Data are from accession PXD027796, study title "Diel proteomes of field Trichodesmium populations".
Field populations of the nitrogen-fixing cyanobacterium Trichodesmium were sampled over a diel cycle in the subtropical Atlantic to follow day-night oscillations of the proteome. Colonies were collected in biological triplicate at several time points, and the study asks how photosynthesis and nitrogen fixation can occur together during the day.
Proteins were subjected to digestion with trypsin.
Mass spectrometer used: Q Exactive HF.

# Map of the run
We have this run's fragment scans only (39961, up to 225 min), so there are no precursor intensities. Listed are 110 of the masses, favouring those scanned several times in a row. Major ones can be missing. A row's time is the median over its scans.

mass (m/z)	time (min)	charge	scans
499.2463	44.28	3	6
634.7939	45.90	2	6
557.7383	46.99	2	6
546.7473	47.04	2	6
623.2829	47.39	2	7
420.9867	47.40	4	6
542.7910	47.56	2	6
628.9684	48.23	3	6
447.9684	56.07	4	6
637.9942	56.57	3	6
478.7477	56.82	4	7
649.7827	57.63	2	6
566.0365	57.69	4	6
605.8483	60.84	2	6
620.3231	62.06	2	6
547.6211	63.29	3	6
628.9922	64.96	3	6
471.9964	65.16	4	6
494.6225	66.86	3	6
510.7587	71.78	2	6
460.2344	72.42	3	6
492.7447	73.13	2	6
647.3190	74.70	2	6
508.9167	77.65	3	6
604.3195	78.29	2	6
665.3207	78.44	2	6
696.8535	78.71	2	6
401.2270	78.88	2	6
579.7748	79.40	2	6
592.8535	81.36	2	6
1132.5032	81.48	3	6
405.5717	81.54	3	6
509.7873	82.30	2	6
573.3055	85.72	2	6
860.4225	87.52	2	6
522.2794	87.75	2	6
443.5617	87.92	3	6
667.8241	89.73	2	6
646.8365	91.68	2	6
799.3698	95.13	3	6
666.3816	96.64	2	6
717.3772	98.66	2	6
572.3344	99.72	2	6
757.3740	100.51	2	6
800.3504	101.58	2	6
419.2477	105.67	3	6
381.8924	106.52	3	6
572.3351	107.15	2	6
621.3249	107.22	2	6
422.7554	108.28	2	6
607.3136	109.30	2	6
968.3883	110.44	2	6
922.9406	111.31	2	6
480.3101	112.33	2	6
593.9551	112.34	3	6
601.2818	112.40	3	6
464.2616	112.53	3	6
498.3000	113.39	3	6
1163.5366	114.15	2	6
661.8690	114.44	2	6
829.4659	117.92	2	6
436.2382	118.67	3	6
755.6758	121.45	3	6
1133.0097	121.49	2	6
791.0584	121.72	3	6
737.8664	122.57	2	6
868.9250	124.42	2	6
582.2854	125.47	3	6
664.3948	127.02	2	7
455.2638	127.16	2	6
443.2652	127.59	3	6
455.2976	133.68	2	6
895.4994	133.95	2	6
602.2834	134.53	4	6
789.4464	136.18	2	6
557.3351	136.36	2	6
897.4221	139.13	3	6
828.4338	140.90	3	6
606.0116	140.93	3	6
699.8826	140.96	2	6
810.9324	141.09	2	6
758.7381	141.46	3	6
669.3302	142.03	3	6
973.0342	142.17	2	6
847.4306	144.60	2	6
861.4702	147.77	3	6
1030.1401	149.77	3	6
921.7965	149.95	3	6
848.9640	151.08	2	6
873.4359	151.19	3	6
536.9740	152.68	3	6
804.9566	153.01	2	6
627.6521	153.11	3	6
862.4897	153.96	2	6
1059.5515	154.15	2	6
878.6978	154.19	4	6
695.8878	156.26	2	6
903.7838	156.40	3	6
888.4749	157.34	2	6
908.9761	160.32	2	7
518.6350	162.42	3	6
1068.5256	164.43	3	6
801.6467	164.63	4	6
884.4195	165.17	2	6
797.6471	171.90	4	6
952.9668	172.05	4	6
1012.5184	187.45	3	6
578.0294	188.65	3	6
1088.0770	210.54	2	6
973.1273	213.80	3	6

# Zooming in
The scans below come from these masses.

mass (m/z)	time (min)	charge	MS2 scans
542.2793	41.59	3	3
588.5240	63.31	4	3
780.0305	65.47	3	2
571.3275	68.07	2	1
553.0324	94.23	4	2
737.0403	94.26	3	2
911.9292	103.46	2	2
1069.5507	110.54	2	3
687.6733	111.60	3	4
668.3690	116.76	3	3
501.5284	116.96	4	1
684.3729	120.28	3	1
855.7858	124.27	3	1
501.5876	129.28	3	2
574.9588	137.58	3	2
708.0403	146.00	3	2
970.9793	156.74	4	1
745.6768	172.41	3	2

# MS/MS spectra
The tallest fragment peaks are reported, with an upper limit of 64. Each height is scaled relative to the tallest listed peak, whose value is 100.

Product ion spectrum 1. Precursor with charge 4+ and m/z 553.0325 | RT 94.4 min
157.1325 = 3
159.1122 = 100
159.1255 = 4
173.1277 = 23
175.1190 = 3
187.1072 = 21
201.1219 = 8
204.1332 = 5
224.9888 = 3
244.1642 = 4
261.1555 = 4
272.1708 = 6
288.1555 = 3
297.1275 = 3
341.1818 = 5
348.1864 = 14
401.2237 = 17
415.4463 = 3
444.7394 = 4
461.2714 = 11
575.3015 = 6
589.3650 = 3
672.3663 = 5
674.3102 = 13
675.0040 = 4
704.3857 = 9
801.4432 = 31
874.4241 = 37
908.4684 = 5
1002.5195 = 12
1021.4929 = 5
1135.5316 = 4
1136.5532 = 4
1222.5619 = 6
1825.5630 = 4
Proposed sequence: SVTVLRSDSDFGGSPDKISGGK (99%)
Labelled peaks: y2 (204.1332), y3 (261.1555), y4 (348.1864), y5 (461.2714), y6 (589.3650), y7 (704.3857), y8 (801.4432), y8^2+ (401.2237), y9^2+ (444.7394), y11 (1002.5195), y12^2+ (575.3015), y20^3+ (675.0040), b2 (187.1072), b3 (288.1555), a2 (159.1122), VT-28 internal (173.1277), VT internal (201.1219), PDK internal (341.1818)

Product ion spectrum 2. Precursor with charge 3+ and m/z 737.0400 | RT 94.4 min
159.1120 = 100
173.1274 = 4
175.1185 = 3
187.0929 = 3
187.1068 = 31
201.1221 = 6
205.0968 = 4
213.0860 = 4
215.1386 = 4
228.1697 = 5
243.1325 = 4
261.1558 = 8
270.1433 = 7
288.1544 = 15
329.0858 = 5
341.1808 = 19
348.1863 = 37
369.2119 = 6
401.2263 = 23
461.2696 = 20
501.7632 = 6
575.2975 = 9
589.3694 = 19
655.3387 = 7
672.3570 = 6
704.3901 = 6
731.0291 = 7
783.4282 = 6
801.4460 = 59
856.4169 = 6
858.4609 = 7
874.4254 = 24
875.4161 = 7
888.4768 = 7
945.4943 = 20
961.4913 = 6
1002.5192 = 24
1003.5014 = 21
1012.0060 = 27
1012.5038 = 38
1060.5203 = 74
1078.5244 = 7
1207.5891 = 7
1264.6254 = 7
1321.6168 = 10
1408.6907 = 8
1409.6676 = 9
The same neutral mass as scan 1, at another charge and at about the same time. Recurring here: scan 1's y4, y5, y6, y7, y8, y8^2+, y11 and y12^2+.
Proposed sequence: SVTVLRSDSDFGGSPDKISGGK (99%)
Labelled peaks: y3 (261.1558), y4 (348.1863), y5 (461.2696), y6 (589.3694), y7 (704.3901), y8 (801.4460), y8^2+ (401.2263), y9 (888.4768), y11 (1002.5192), y11^2+ (501.7632), y12^2+ (575.2975), y19^2+ (961.4913), y20^2+ (1012.0060), b2 (187.1068), b3 (288.1544), b8 (858.4609), b9 (945.4943), b10 (1060.5203), b11 (1207.5891), b12 (1264.6254), b13 (1321.6168), b14 (1408.6907), b20^2+ (1003.5014), y8-18 (783.4282), b3-18 (270.1433), b4-18 (369.2119), a2 (159.1120), parent-18^3+ (731.0291), VT-28 internal (173.1274), VT internal (201.1221), FG internal (205.0968), PD internal (213.0860), PDK internal (341.1808), y20^2+ iso1 (1012.5038)

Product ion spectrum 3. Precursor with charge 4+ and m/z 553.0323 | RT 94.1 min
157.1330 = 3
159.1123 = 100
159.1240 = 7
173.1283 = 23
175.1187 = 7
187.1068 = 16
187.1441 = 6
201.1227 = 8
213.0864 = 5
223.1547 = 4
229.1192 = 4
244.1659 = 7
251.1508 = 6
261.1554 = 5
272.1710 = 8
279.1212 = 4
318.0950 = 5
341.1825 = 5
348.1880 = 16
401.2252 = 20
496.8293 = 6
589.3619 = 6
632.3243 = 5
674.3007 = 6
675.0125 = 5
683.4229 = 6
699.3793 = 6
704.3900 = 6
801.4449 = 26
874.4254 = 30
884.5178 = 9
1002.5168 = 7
Same precursor as scan 1 and at about the same time. Recurring here: scan 1's y3, y4, y6, y7, y8, y8^2+, y11 and y20^3+.
Proposed sequence: SVTVLRSDSDFGGSPDKISGGK (90%)
Labelled peaks: y3 (261.1554), y4 (348.1880), y6 (589.3619), y7 (704.3900), y8 (801.4449), y8^2+ (401.2252), y11 (1002.5168), y20^3+ (675.0125), b2 (187.1068), a2 (159.1123), VT-28 internal (173.1283), VT internal (201.1227), PD internal (213.0864), PDK internal (341.1825)

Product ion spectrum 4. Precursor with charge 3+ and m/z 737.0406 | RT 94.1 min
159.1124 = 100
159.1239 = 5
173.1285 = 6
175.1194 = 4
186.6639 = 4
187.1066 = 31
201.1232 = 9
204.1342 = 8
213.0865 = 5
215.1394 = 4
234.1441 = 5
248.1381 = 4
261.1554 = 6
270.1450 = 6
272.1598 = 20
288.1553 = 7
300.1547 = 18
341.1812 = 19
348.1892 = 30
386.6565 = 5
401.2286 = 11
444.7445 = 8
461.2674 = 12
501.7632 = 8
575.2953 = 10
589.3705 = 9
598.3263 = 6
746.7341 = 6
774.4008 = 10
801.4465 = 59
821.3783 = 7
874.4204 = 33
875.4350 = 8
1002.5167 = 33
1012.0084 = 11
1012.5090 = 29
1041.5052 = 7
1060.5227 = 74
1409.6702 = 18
Same neutral mass as scan 3, at another charge and at about the same time. The peaks in common include that scan's b2, y3, y4, y6, y8, y8^2+ and y11.
Proposed sequence: SVTVLRSDSDFGGSPDKISGGK (99%)
Labelled peaks: y2 (204.1342), y3 (261.1554), y4 (348.1892), y5 (461.2674), y6 (589.3705), y8 (801.4465), y8^2+ (401.2286), y9^2+ (444.7445), y11 (1002.5167), y11^2+ (501.7632), y12^2+ (575.2953), y20^2+ (1012.0084), b2 (187.1066), b3 (288.1553), b10 (1060.5227), b3-18 (270.1450), a2 (159.1124), VT-28 internal (173.1285), VT internal (201.1232), PD internal (213.0865), PDK internal (341.1812)

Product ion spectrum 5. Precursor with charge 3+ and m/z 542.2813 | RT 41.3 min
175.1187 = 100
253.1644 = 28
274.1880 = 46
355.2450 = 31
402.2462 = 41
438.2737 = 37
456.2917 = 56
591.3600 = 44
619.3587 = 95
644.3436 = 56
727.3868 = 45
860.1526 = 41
Proposed sequence: RVVTYSQM(+15.99)NQQVR (99%)
Labelled peaks: y1 (175.1187), y2 (274.1880), y3 (402.2462), y5 (644.3436), b3 (355.2450), b4 (456.2917), b5 (619.3587), y6-64 (727.3868), a5 (591.3600)

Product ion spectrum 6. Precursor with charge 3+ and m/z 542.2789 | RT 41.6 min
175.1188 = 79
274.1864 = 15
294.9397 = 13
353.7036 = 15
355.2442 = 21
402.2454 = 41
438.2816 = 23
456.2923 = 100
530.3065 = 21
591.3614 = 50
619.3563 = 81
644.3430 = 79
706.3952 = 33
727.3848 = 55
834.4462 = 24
The same precursor as scan 5 and at about the same time. Shared peaks include scan 5's b3, b4, b5, y1, y2, y3 and y5.
Proposed sequence: RVVTYSQM(+15.99)NQQVR (99%)
Labelled peaks: y1 (175.1188), y2 (274.1864), y3 (402.2454), y4 (530.3065), y5 (644.3430), b3 (355.2442), b4 (456.2923), b5 (619.3563), b6 (706.3952), b7 (834.4462), y6-64 (727.3848), b4-18 (438.2816), a5 (591.3614)

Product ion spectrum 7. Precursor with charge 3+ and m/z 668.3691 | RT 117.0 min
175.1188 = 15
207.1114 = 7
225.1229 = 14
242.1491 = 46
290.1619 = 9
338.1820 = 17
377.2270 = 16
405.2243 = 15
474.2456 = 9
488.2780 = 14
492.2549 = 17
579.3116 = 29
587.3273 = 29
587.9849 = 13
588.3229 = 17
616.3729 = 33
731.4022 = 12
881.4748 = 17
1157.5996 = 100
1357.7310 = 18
Proposed sequence: LQPGLHSIPTEVDKEIAR (90%)
Labelled peaks: y1 (175.1188), y4 (488.2780), y5 (616.3729), y6 (731.4022), y10 (1157.5996), y10^2+ (579.3116), y12 (1357.7310), y16^2+ (881.4748), y16^3+ (587.9849), b2 (242.1491), b2-17 (225.1229), LHS internal (338.1820), PGLH internal (405.2243), PGLHS internal (492.2549), y16^3+ iso1 (588.3229)

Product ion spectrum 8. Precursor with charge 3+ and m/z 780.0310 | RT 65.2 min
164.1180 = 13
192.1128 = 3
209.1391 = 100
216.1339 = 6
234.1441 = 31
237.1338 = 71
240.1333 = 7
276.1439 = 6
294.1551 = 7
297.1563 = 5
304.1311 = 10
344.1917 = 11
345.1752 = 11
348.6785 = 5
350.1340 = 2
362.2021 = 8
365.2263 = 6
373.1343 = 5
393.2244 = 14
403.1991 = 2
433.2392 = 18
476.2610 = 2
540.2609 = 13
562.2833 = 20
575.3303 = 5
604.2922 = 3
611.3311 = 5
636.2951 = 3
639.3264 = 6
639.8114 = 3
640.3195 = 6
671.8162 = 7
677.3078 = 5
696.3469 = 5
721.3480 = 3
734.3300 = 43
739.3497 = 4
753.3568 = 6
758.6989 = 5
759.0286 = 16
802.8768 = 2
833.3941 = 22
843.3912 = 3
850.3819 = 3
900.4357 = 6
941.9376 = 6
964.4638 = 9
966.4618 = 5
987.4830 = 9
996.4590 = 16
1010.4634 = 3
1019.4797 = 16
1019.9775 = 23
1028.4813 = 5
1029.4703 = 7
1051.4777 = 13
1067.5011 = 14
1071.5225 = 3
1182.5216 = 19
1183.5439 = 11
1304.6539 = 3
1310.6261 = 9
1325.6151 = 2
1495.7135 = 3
Proposed sequence: HQGVMVGMGQKDAYVGDEAQSK at M+3 (80%); alternatively HQ(+0.98)GVMVGMGQKDAYVGDEAQSK at M+2 (15%)
Deamidation and a 13C precursor both add about 1 Da.
Labelled peaks (first sequence): y2 (234.1441), y3 (362.2021), y4 (433.2392), y5 (562.2833), y6 (677.3078), y7 (734.3300), y8 (833.3941), y9 (996.4590), y10 (1067.5011), y11 (1182.5216), y12 (1310.6261), y14 (1495.7135), b20^2+ (1051.4777), y2-18 (216.1339), y3-18 (344.1917), y3-17 (345.1752), y14-18^2+ (739.3497), DAY internal (350.1340), GDEA internal (373.1343)

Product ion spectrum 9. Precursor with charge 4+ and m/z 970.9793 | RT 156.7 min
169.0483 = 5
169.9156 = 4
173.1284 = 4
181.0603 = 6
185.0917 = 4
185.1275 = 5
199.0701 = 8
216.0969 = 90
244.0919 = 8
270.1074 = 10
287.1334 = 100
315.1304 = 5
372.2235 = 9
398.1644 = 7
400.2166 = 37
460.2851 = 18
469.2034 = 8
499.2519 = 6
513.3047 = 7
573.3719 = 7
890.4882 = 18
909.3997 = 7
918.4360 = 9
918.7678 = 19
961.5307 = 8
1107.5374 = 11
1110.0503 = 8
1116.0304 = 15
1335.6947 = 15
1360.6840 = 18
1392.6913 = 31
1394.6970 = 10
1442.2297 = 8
Proposed sequence: SQALIDGAATAVYNKFPYTTTM(+15.99)QGPNYASTEIGKQK (90%)
Labelled peaks: y4 (460.2851), y5 (573.3719), y8 (890.4882), y9 (961.5307), y12 (1335.6947), y13 (1392.6913), y20^2+ (1116.0304), b2 (216.0969), b3 (287.1334), b4 (400.2166), b5 (513.3047), b21^2+ (1107.5374), b2-17 (199.0701), b3-17 (270.1074), a4 (372.2235), AL internal (185.1275), DGA internal (244.0919), DGAA internal (315.1304)

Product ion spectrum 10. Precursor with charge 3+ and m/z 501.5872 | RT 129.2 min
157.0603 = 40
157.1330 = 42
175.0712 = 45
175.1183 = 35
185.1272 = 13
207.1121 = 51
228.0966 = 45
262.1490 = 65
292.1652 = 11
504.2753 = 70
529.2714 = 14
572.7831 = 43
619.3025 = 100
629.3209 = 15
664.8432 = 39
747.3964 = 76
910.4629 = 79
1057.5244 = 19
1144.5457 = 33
Proposed sequence: SSALSFYKDIESR (99%)
Labelled peaks: y1 (175.1183), y2 (262.1490), y4 (504.2753), y5 (619.3025), y6 (747.3964), y7 (910.4629), y8 (1057.5244), y8^2+ (529.2714), y9 (1144.5457), y9^2+ (572.7831), y10^2+ (629.3209), y11^2+ (664.8432), b2 (175.0712), b2-18 (157.0603), b3-18 (228.0966), AL-28 internal (157.1330), AL internal (185.1272), YK internal (292.1652)

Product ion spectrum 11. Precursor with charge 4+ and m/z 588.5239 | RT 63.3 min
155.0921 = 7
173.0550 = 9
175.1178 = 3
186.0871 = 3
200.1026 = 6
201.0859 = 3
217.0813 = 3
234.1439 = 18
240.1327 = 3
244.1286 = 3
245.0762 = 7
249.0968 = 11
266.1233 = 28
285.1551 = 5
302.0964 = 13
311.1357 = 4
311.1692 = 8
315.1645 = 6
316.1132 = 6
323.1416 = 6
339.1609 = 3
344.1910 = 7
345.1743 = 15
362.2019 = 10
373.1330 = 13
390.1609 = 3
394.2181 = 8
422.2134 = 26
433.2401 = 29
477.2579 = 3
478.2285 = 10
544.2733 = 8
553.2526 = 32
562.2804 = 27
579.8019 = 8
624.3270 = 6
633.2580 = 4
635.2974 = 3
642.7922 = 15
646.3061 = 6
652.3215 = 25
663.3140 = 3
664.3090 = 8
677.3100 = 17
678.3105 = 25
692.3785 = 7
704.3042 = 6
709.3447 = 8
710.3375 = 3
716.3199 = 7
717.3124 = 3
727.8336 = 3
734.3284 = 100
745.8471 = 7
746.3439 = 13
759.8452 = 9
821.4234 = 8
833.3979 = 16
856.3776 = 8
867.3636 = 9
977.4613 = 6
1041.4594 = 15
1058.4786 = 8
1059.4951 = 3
Proposed sequence: no confident match

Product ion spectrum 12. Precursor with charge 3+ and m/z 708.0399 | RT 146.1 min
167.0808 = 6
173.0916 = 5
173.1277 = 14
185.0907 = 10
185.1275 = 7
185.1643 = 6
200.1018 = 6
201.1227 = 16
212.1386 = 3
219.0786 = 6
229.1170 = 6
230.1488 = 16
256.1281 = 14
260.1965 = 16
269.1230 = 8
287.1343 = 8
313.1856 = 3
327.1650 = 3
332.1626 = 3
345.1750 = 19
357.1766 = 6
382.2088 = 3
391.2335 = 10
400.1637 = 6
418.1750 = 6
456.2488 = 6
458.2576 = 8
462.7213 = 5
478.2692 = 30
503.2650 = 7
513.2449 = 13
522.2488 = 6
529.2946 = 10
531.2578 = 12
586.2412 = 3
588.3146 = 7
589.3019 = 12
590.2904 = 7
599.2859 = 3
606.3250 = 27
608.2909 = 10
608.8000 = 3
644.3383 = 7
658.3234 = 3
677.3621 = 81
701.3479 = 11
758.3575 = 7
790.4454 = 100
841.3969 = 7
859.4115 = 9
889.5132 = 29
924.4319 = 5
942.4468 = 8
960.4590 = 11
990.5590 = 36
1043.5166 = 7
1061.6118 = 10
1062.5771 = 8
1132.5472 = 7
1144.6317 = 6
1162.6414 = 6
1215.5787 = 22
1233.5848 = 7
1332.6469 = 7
Proposed sequence: TKDIAGDGTTTATVLAQSMIK (99%)
Labelled peaks: y2 (260.1965), y3 (391.2335), y4 (478.2692), y5 (606.3250), y6 (677.3621), y7 (790.4454), y8 (889.5132), y9 (990.5590), y10 (1061.6118), y11 (1162.6414), b2 (230.1488), b3 (345.1750), b3^2+ (173.0916), b4 (458.2576), b5 (529.2946), b7 (701.3479), b8 (758.3575), b9 (859.4115), b10 (960.4590), b11^2+ (531.2578), b12 (1132.5472), b13 (1233.5848), b14 (1332.6469), y5-18 (588.3146), y5-17 (589.3019), y11-18 (1144.6317), b2-18 (212.1386), b3-18 (327.1650), b9-18 (841.3969), b10-18 (942.4468), b11-18^2+ (522.2488), b13-18 (1215.5787), b13-18^2+ (608.2909), b14-17^2+ (658.3234), TV-28 internal (173.1277), IA internal (185.1275), AQ internal (200.1018), TV internal (201.1227), SM internal (219.0786), DI internal (229.1170), AQS-18 internal (269.1230), AQS internal (287.1343), LAQ internal (313.1856), SMI internal (332.1626), DIAG internal (357.1766), AQSM internal (418.1750)

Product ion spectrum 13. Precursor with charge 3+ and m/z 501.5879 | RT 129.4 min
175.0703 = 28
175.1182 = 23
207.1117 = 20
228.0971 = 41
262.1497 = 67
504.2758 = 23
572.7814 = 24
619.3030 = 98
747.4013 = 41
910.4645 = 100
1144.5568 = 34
Same precursor as scan 10 and at about the same time. Shared peaks include that scan's y1, y2, y4, y5, y6, y7, y9 and y9^2+.
Proposed sequence: SSALSFYKDIESR (99%)
Labelled peaks: y1 (175.1182), y2 (262.1497), y4 (504.2758), y5 (619.3030), y6 (747.4013), y7 (910.4645), y9 (1144.5568), y9^2+ (572.7814), b2 (175.0703), b3-18 (228.0971)

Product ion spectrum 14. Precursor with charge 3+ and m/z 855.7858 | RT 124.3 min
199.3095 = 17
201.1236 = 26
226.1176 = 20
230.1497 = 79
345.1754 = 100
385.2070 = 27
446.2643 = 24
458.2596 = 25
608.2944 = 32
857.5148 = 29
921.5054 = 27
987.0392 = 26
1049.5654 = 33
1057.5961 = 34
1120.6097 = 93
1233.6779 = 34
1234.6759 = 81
Compared with scan 12, the neutral mass is about 443.24 Da heavier. The peaks in common include that scan's b2, b3 and b4. Shifted by that mass: that scan's y4 to 921.5054 (y8 here), y5 to 1049.5654 (y9 here), y6 to 1120.6097 (y10 here), y7 to 1233.6779 (y11 here).
Proposed sequence: TKDIAGDGTTTATVLAQSM(+15.99)IKEGLK (90%)
Labelled peaks: y4 (446.2643), y8 (921.5054), y9 (1049.5654), y10 (1120.6097), y11 (1233.6779), b2 (230.1497), b3 (345.1754), b4 (458.2596), b13-18^2+ (608.2944), TV internal (201.1236)

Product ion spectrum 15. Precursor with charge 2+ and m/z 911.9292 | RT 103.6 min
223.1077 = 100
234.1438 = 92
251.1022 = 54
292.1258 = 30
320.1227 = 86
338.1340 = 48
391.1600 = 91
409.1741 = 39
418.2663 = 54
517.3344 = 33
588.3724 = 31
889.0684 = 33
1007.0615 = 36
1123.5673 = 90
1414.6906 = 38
Proposed sequence: SYSAYQSM(+15.99)TEAAVAISK (99%)
Labelled peaks: y2 (234.1438), y4 (418.2663), y5 (517.3344), y6 (588.3724), y11 (1123.5673), y13 (1414.6906), b2 (251.1022), b3 (338.1340), b4 (409.1741), b3-18 (320.1227), b4-18 (391.1600), a2 (223.1077)

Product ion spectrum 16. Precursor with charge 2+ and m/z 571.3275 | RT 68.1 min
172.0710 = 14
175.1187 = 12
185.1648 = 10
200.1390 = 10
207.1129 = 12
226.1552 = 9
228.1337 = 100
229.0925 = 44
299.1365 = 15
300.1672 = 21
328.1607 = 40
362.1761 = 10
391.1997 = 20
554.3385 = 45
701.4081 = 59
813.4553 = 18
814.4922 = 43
Proposed sequence: (+57.02)-GGGVIFGPKPR (75%); alternatively anything else (25%)
Labelled peaks: y1 (175.1187), y5 (554.3385), y6 (701.4081), y7 (814.4922), b2 (172.0710), b3 (229.0925), b4 (328.1607), a4 (300.1672), PK internal (226.1552)

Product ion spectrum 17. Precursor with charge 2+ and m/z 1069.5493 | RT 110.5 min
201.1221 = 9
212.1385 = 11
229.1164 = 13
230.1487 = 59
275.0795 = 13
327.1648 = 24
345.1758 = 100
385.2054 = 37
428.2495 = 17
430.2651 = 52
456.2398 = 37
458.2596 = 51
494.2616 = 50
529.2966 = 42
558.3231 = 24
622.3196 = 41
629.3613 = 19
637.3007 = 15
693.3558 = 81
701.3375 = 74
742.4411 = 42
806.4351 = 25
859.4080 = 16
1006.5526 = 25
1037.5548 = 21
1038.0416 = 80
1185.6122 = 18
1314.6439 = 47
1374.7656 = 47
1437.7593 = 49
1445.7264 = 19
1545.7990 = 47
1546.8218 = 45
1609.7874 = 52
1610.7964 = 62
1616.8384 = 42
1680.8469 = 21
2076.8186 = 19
Compared with scan 12, this peptide measures about 15.99 Da heavier. The peaks in common include scan 12's b2, b3, b4, b5, b7 and b9. Moved by the same mass: that scan's y4 to 494.2616, y5 to 622.3196, y6 to 693.3558, y7 to 806.4351, y9 to 1006.5526.
Proposed sequence: TKDIAGDGTTTATVLAQSM(+15.99)IK (99%)
Labelled peaks: y4 (494.2616), y5 (622.3196), y6 (693.3558), y7 (806.4351), y9 (1006.5526), y14 (1437.7593), y16 (1609.7874), y17 (1680.8469), b2 (230.1487), b3 (345.1758), b4 (458.2596), b5 (529.2966), b7 (701.3375), b9 (859.4080), b15 (1445.7264), y5-64 (558.3231), y6-64 (629.3613), y7-64 (742.4411), y16-64 (1545.7990), y17-64 (1616.8384), b2-18 (212.1385), b3-18 (327.1648), b14-18 (1314.6439), a4 (430.2651), parent-64^2+ (1037.5548), TV internal (201.1221), DI internal (229.1164), KDIA internal (428.2495), y16 iso1 (1610.7964)

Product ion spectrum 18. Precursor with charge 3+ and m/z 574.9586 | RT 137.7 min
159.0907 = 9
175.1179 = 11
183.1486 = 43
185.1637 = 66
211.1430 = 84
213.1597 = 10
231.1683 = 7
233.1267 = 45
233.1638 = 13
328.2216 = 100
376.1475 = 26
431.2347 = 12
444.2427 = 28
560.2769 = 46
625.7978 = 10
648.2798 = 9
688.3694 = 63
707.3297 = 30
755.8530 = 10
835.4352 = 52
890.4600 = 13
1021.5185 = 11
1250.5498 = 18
Proposed sequence: LVPYDNWFKEQQR (99%)
Labelled peaks: y1 (175.1179), y3 (431.2347), y4 (560.2769), y5 (688.3694), y6 (835.4352), y7 (1021.5185), y9^2+ (625.7978), y10^2+ (707.3297), y11^2+ (755.8530), b2 (213.1597), a2 (185.1637), PYD internal (376.1475), Imm-W (159.0907)

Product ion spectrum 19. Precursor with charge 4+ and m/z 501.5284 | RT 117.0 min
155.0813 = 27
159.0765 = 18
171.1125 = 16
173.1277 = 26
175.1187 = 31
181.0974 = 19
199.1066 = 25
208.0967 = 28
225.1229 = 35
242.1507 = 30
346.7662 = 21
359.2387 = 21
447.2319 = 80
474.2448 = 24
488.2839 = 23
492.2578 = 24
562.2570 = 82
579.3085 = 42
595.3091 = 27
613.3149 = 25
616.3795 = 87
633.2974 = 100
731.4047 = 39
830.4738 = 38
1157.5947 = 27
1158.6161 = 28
Same neutral mass as scan 7, at another charge and at about the same time. Recurring here: scan 7's b2, y1, y4, y5, y6 and y10^2+.
Proposed sequence: LQPGLHSIPTEVDKEIAR (90%)
Labelled peaks: y1 (175.1187), y3 (359.2387), y4 (488.2839), y5 (616.3795), y6 (731.4047), y7 (830.4738), y10^2+ (579.3085), b2 (242.1507), b2-17 (225.1229), PGLHS internal (492.2578)

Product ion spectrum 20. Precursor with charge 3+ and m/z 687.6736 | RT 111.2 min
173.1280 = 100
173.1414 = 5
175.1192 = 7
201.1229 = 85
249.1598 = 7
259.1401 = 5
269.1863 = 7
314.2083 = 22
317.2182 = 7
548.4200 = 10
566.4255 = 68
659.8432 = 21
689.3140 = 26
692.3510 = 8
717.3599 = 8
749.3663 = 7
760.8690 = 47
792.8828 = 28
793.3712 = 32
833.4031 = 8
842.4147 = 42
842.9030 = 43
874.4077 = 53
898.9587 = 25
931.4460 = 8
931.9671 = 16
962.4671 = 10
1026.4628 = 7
Proposed sequence: no peptide assigned

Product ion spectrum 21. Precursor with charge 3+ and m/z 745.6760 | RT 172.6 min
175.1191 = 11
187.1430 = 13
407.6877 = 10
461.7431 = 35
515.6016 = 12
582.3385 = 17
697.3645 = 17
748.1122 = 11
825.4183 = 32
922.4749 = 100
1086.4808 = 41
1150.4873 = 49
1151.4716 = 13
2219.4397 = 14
Proposed sequence: LM(+15.99)RYEYYDYPQDFIFR (90%)
Labelled peaks: y1 (175.1191), y4 (582.3385), y5 (697.3645), y6 (825.4183), y7 (922.4749), y7^2+ (461.7431), b8 (1150.4873), b8-64 (1086.4808)

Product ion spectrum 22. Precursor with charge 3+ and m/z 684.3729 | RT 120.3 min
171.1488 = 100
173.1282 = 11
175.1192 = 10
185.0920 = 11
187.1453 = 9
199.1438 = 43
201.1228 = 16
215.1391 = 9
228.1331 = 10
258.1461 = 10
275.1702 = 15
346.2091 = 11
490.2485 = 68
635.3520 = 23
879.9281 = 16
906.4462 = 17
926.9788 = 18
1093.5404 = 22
Proposed sequence: VVTTLNTTKSEEIFAAAQK (90%)
Labelled peaks: y2 (275.1702), y3 (346.2091), y6 (635.3520), y10 (1093.5404), y17^2+ (926.9788), b2 (199.1438), y2-17 (258.1461), a2 (171.1488), VT-28 internal (173.1282), TL-28 internal (187.1453), VT internal (201.1228), TL internal (215.1391), LN internal (228.1331)

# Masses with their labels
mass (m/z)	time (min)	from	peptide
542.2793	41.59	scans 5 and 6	RVVTYSQM(+15.99)NQQVR
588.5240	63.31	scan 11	unassigned
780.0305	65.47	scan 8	HQGVMVGMGQKDAYVGDEAQSK at M+3 (uncertain)
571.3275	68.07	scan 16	(+57.02)-GGGVIFGPKPR (uncertain)
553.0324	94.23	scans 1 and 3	SVTVLRSDSDFGGSPDKISGGK
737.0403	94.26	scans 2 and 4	SVTVLRSDSDFGGSPDKISGGK
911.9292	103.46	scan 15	SYSAYQSM(+15.99)TEAAVAISK
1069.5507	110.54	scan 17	TKDIAGDGTTTATVLAQSM(+15.99)IK
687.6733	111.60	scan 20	unassigned
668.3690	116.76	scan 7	LQPGLHSIPTEVDKEIAR
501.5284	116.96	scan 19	LQPGLHSIPTEVDKEIAR
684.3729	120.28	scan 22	VVTTLNTTKSEEIFAAAQK
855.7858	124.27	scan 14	TKDIAGDGTTTATVLAQSM(+15.99)IKEGLK
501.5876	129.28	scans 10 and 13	SSALSFYKDIESR
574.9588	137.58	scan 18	LVPYDNWFKEQQR
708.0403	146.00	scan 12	TKDIAGDGTTTATVLAQSMIK
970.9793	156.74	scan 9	SQALIDGAATAVYNKFPYTTTM(+15.99)QGPNYASTEIGKQK
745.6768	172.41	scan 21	LM(+15.99)RYEYYDYPQDFIFR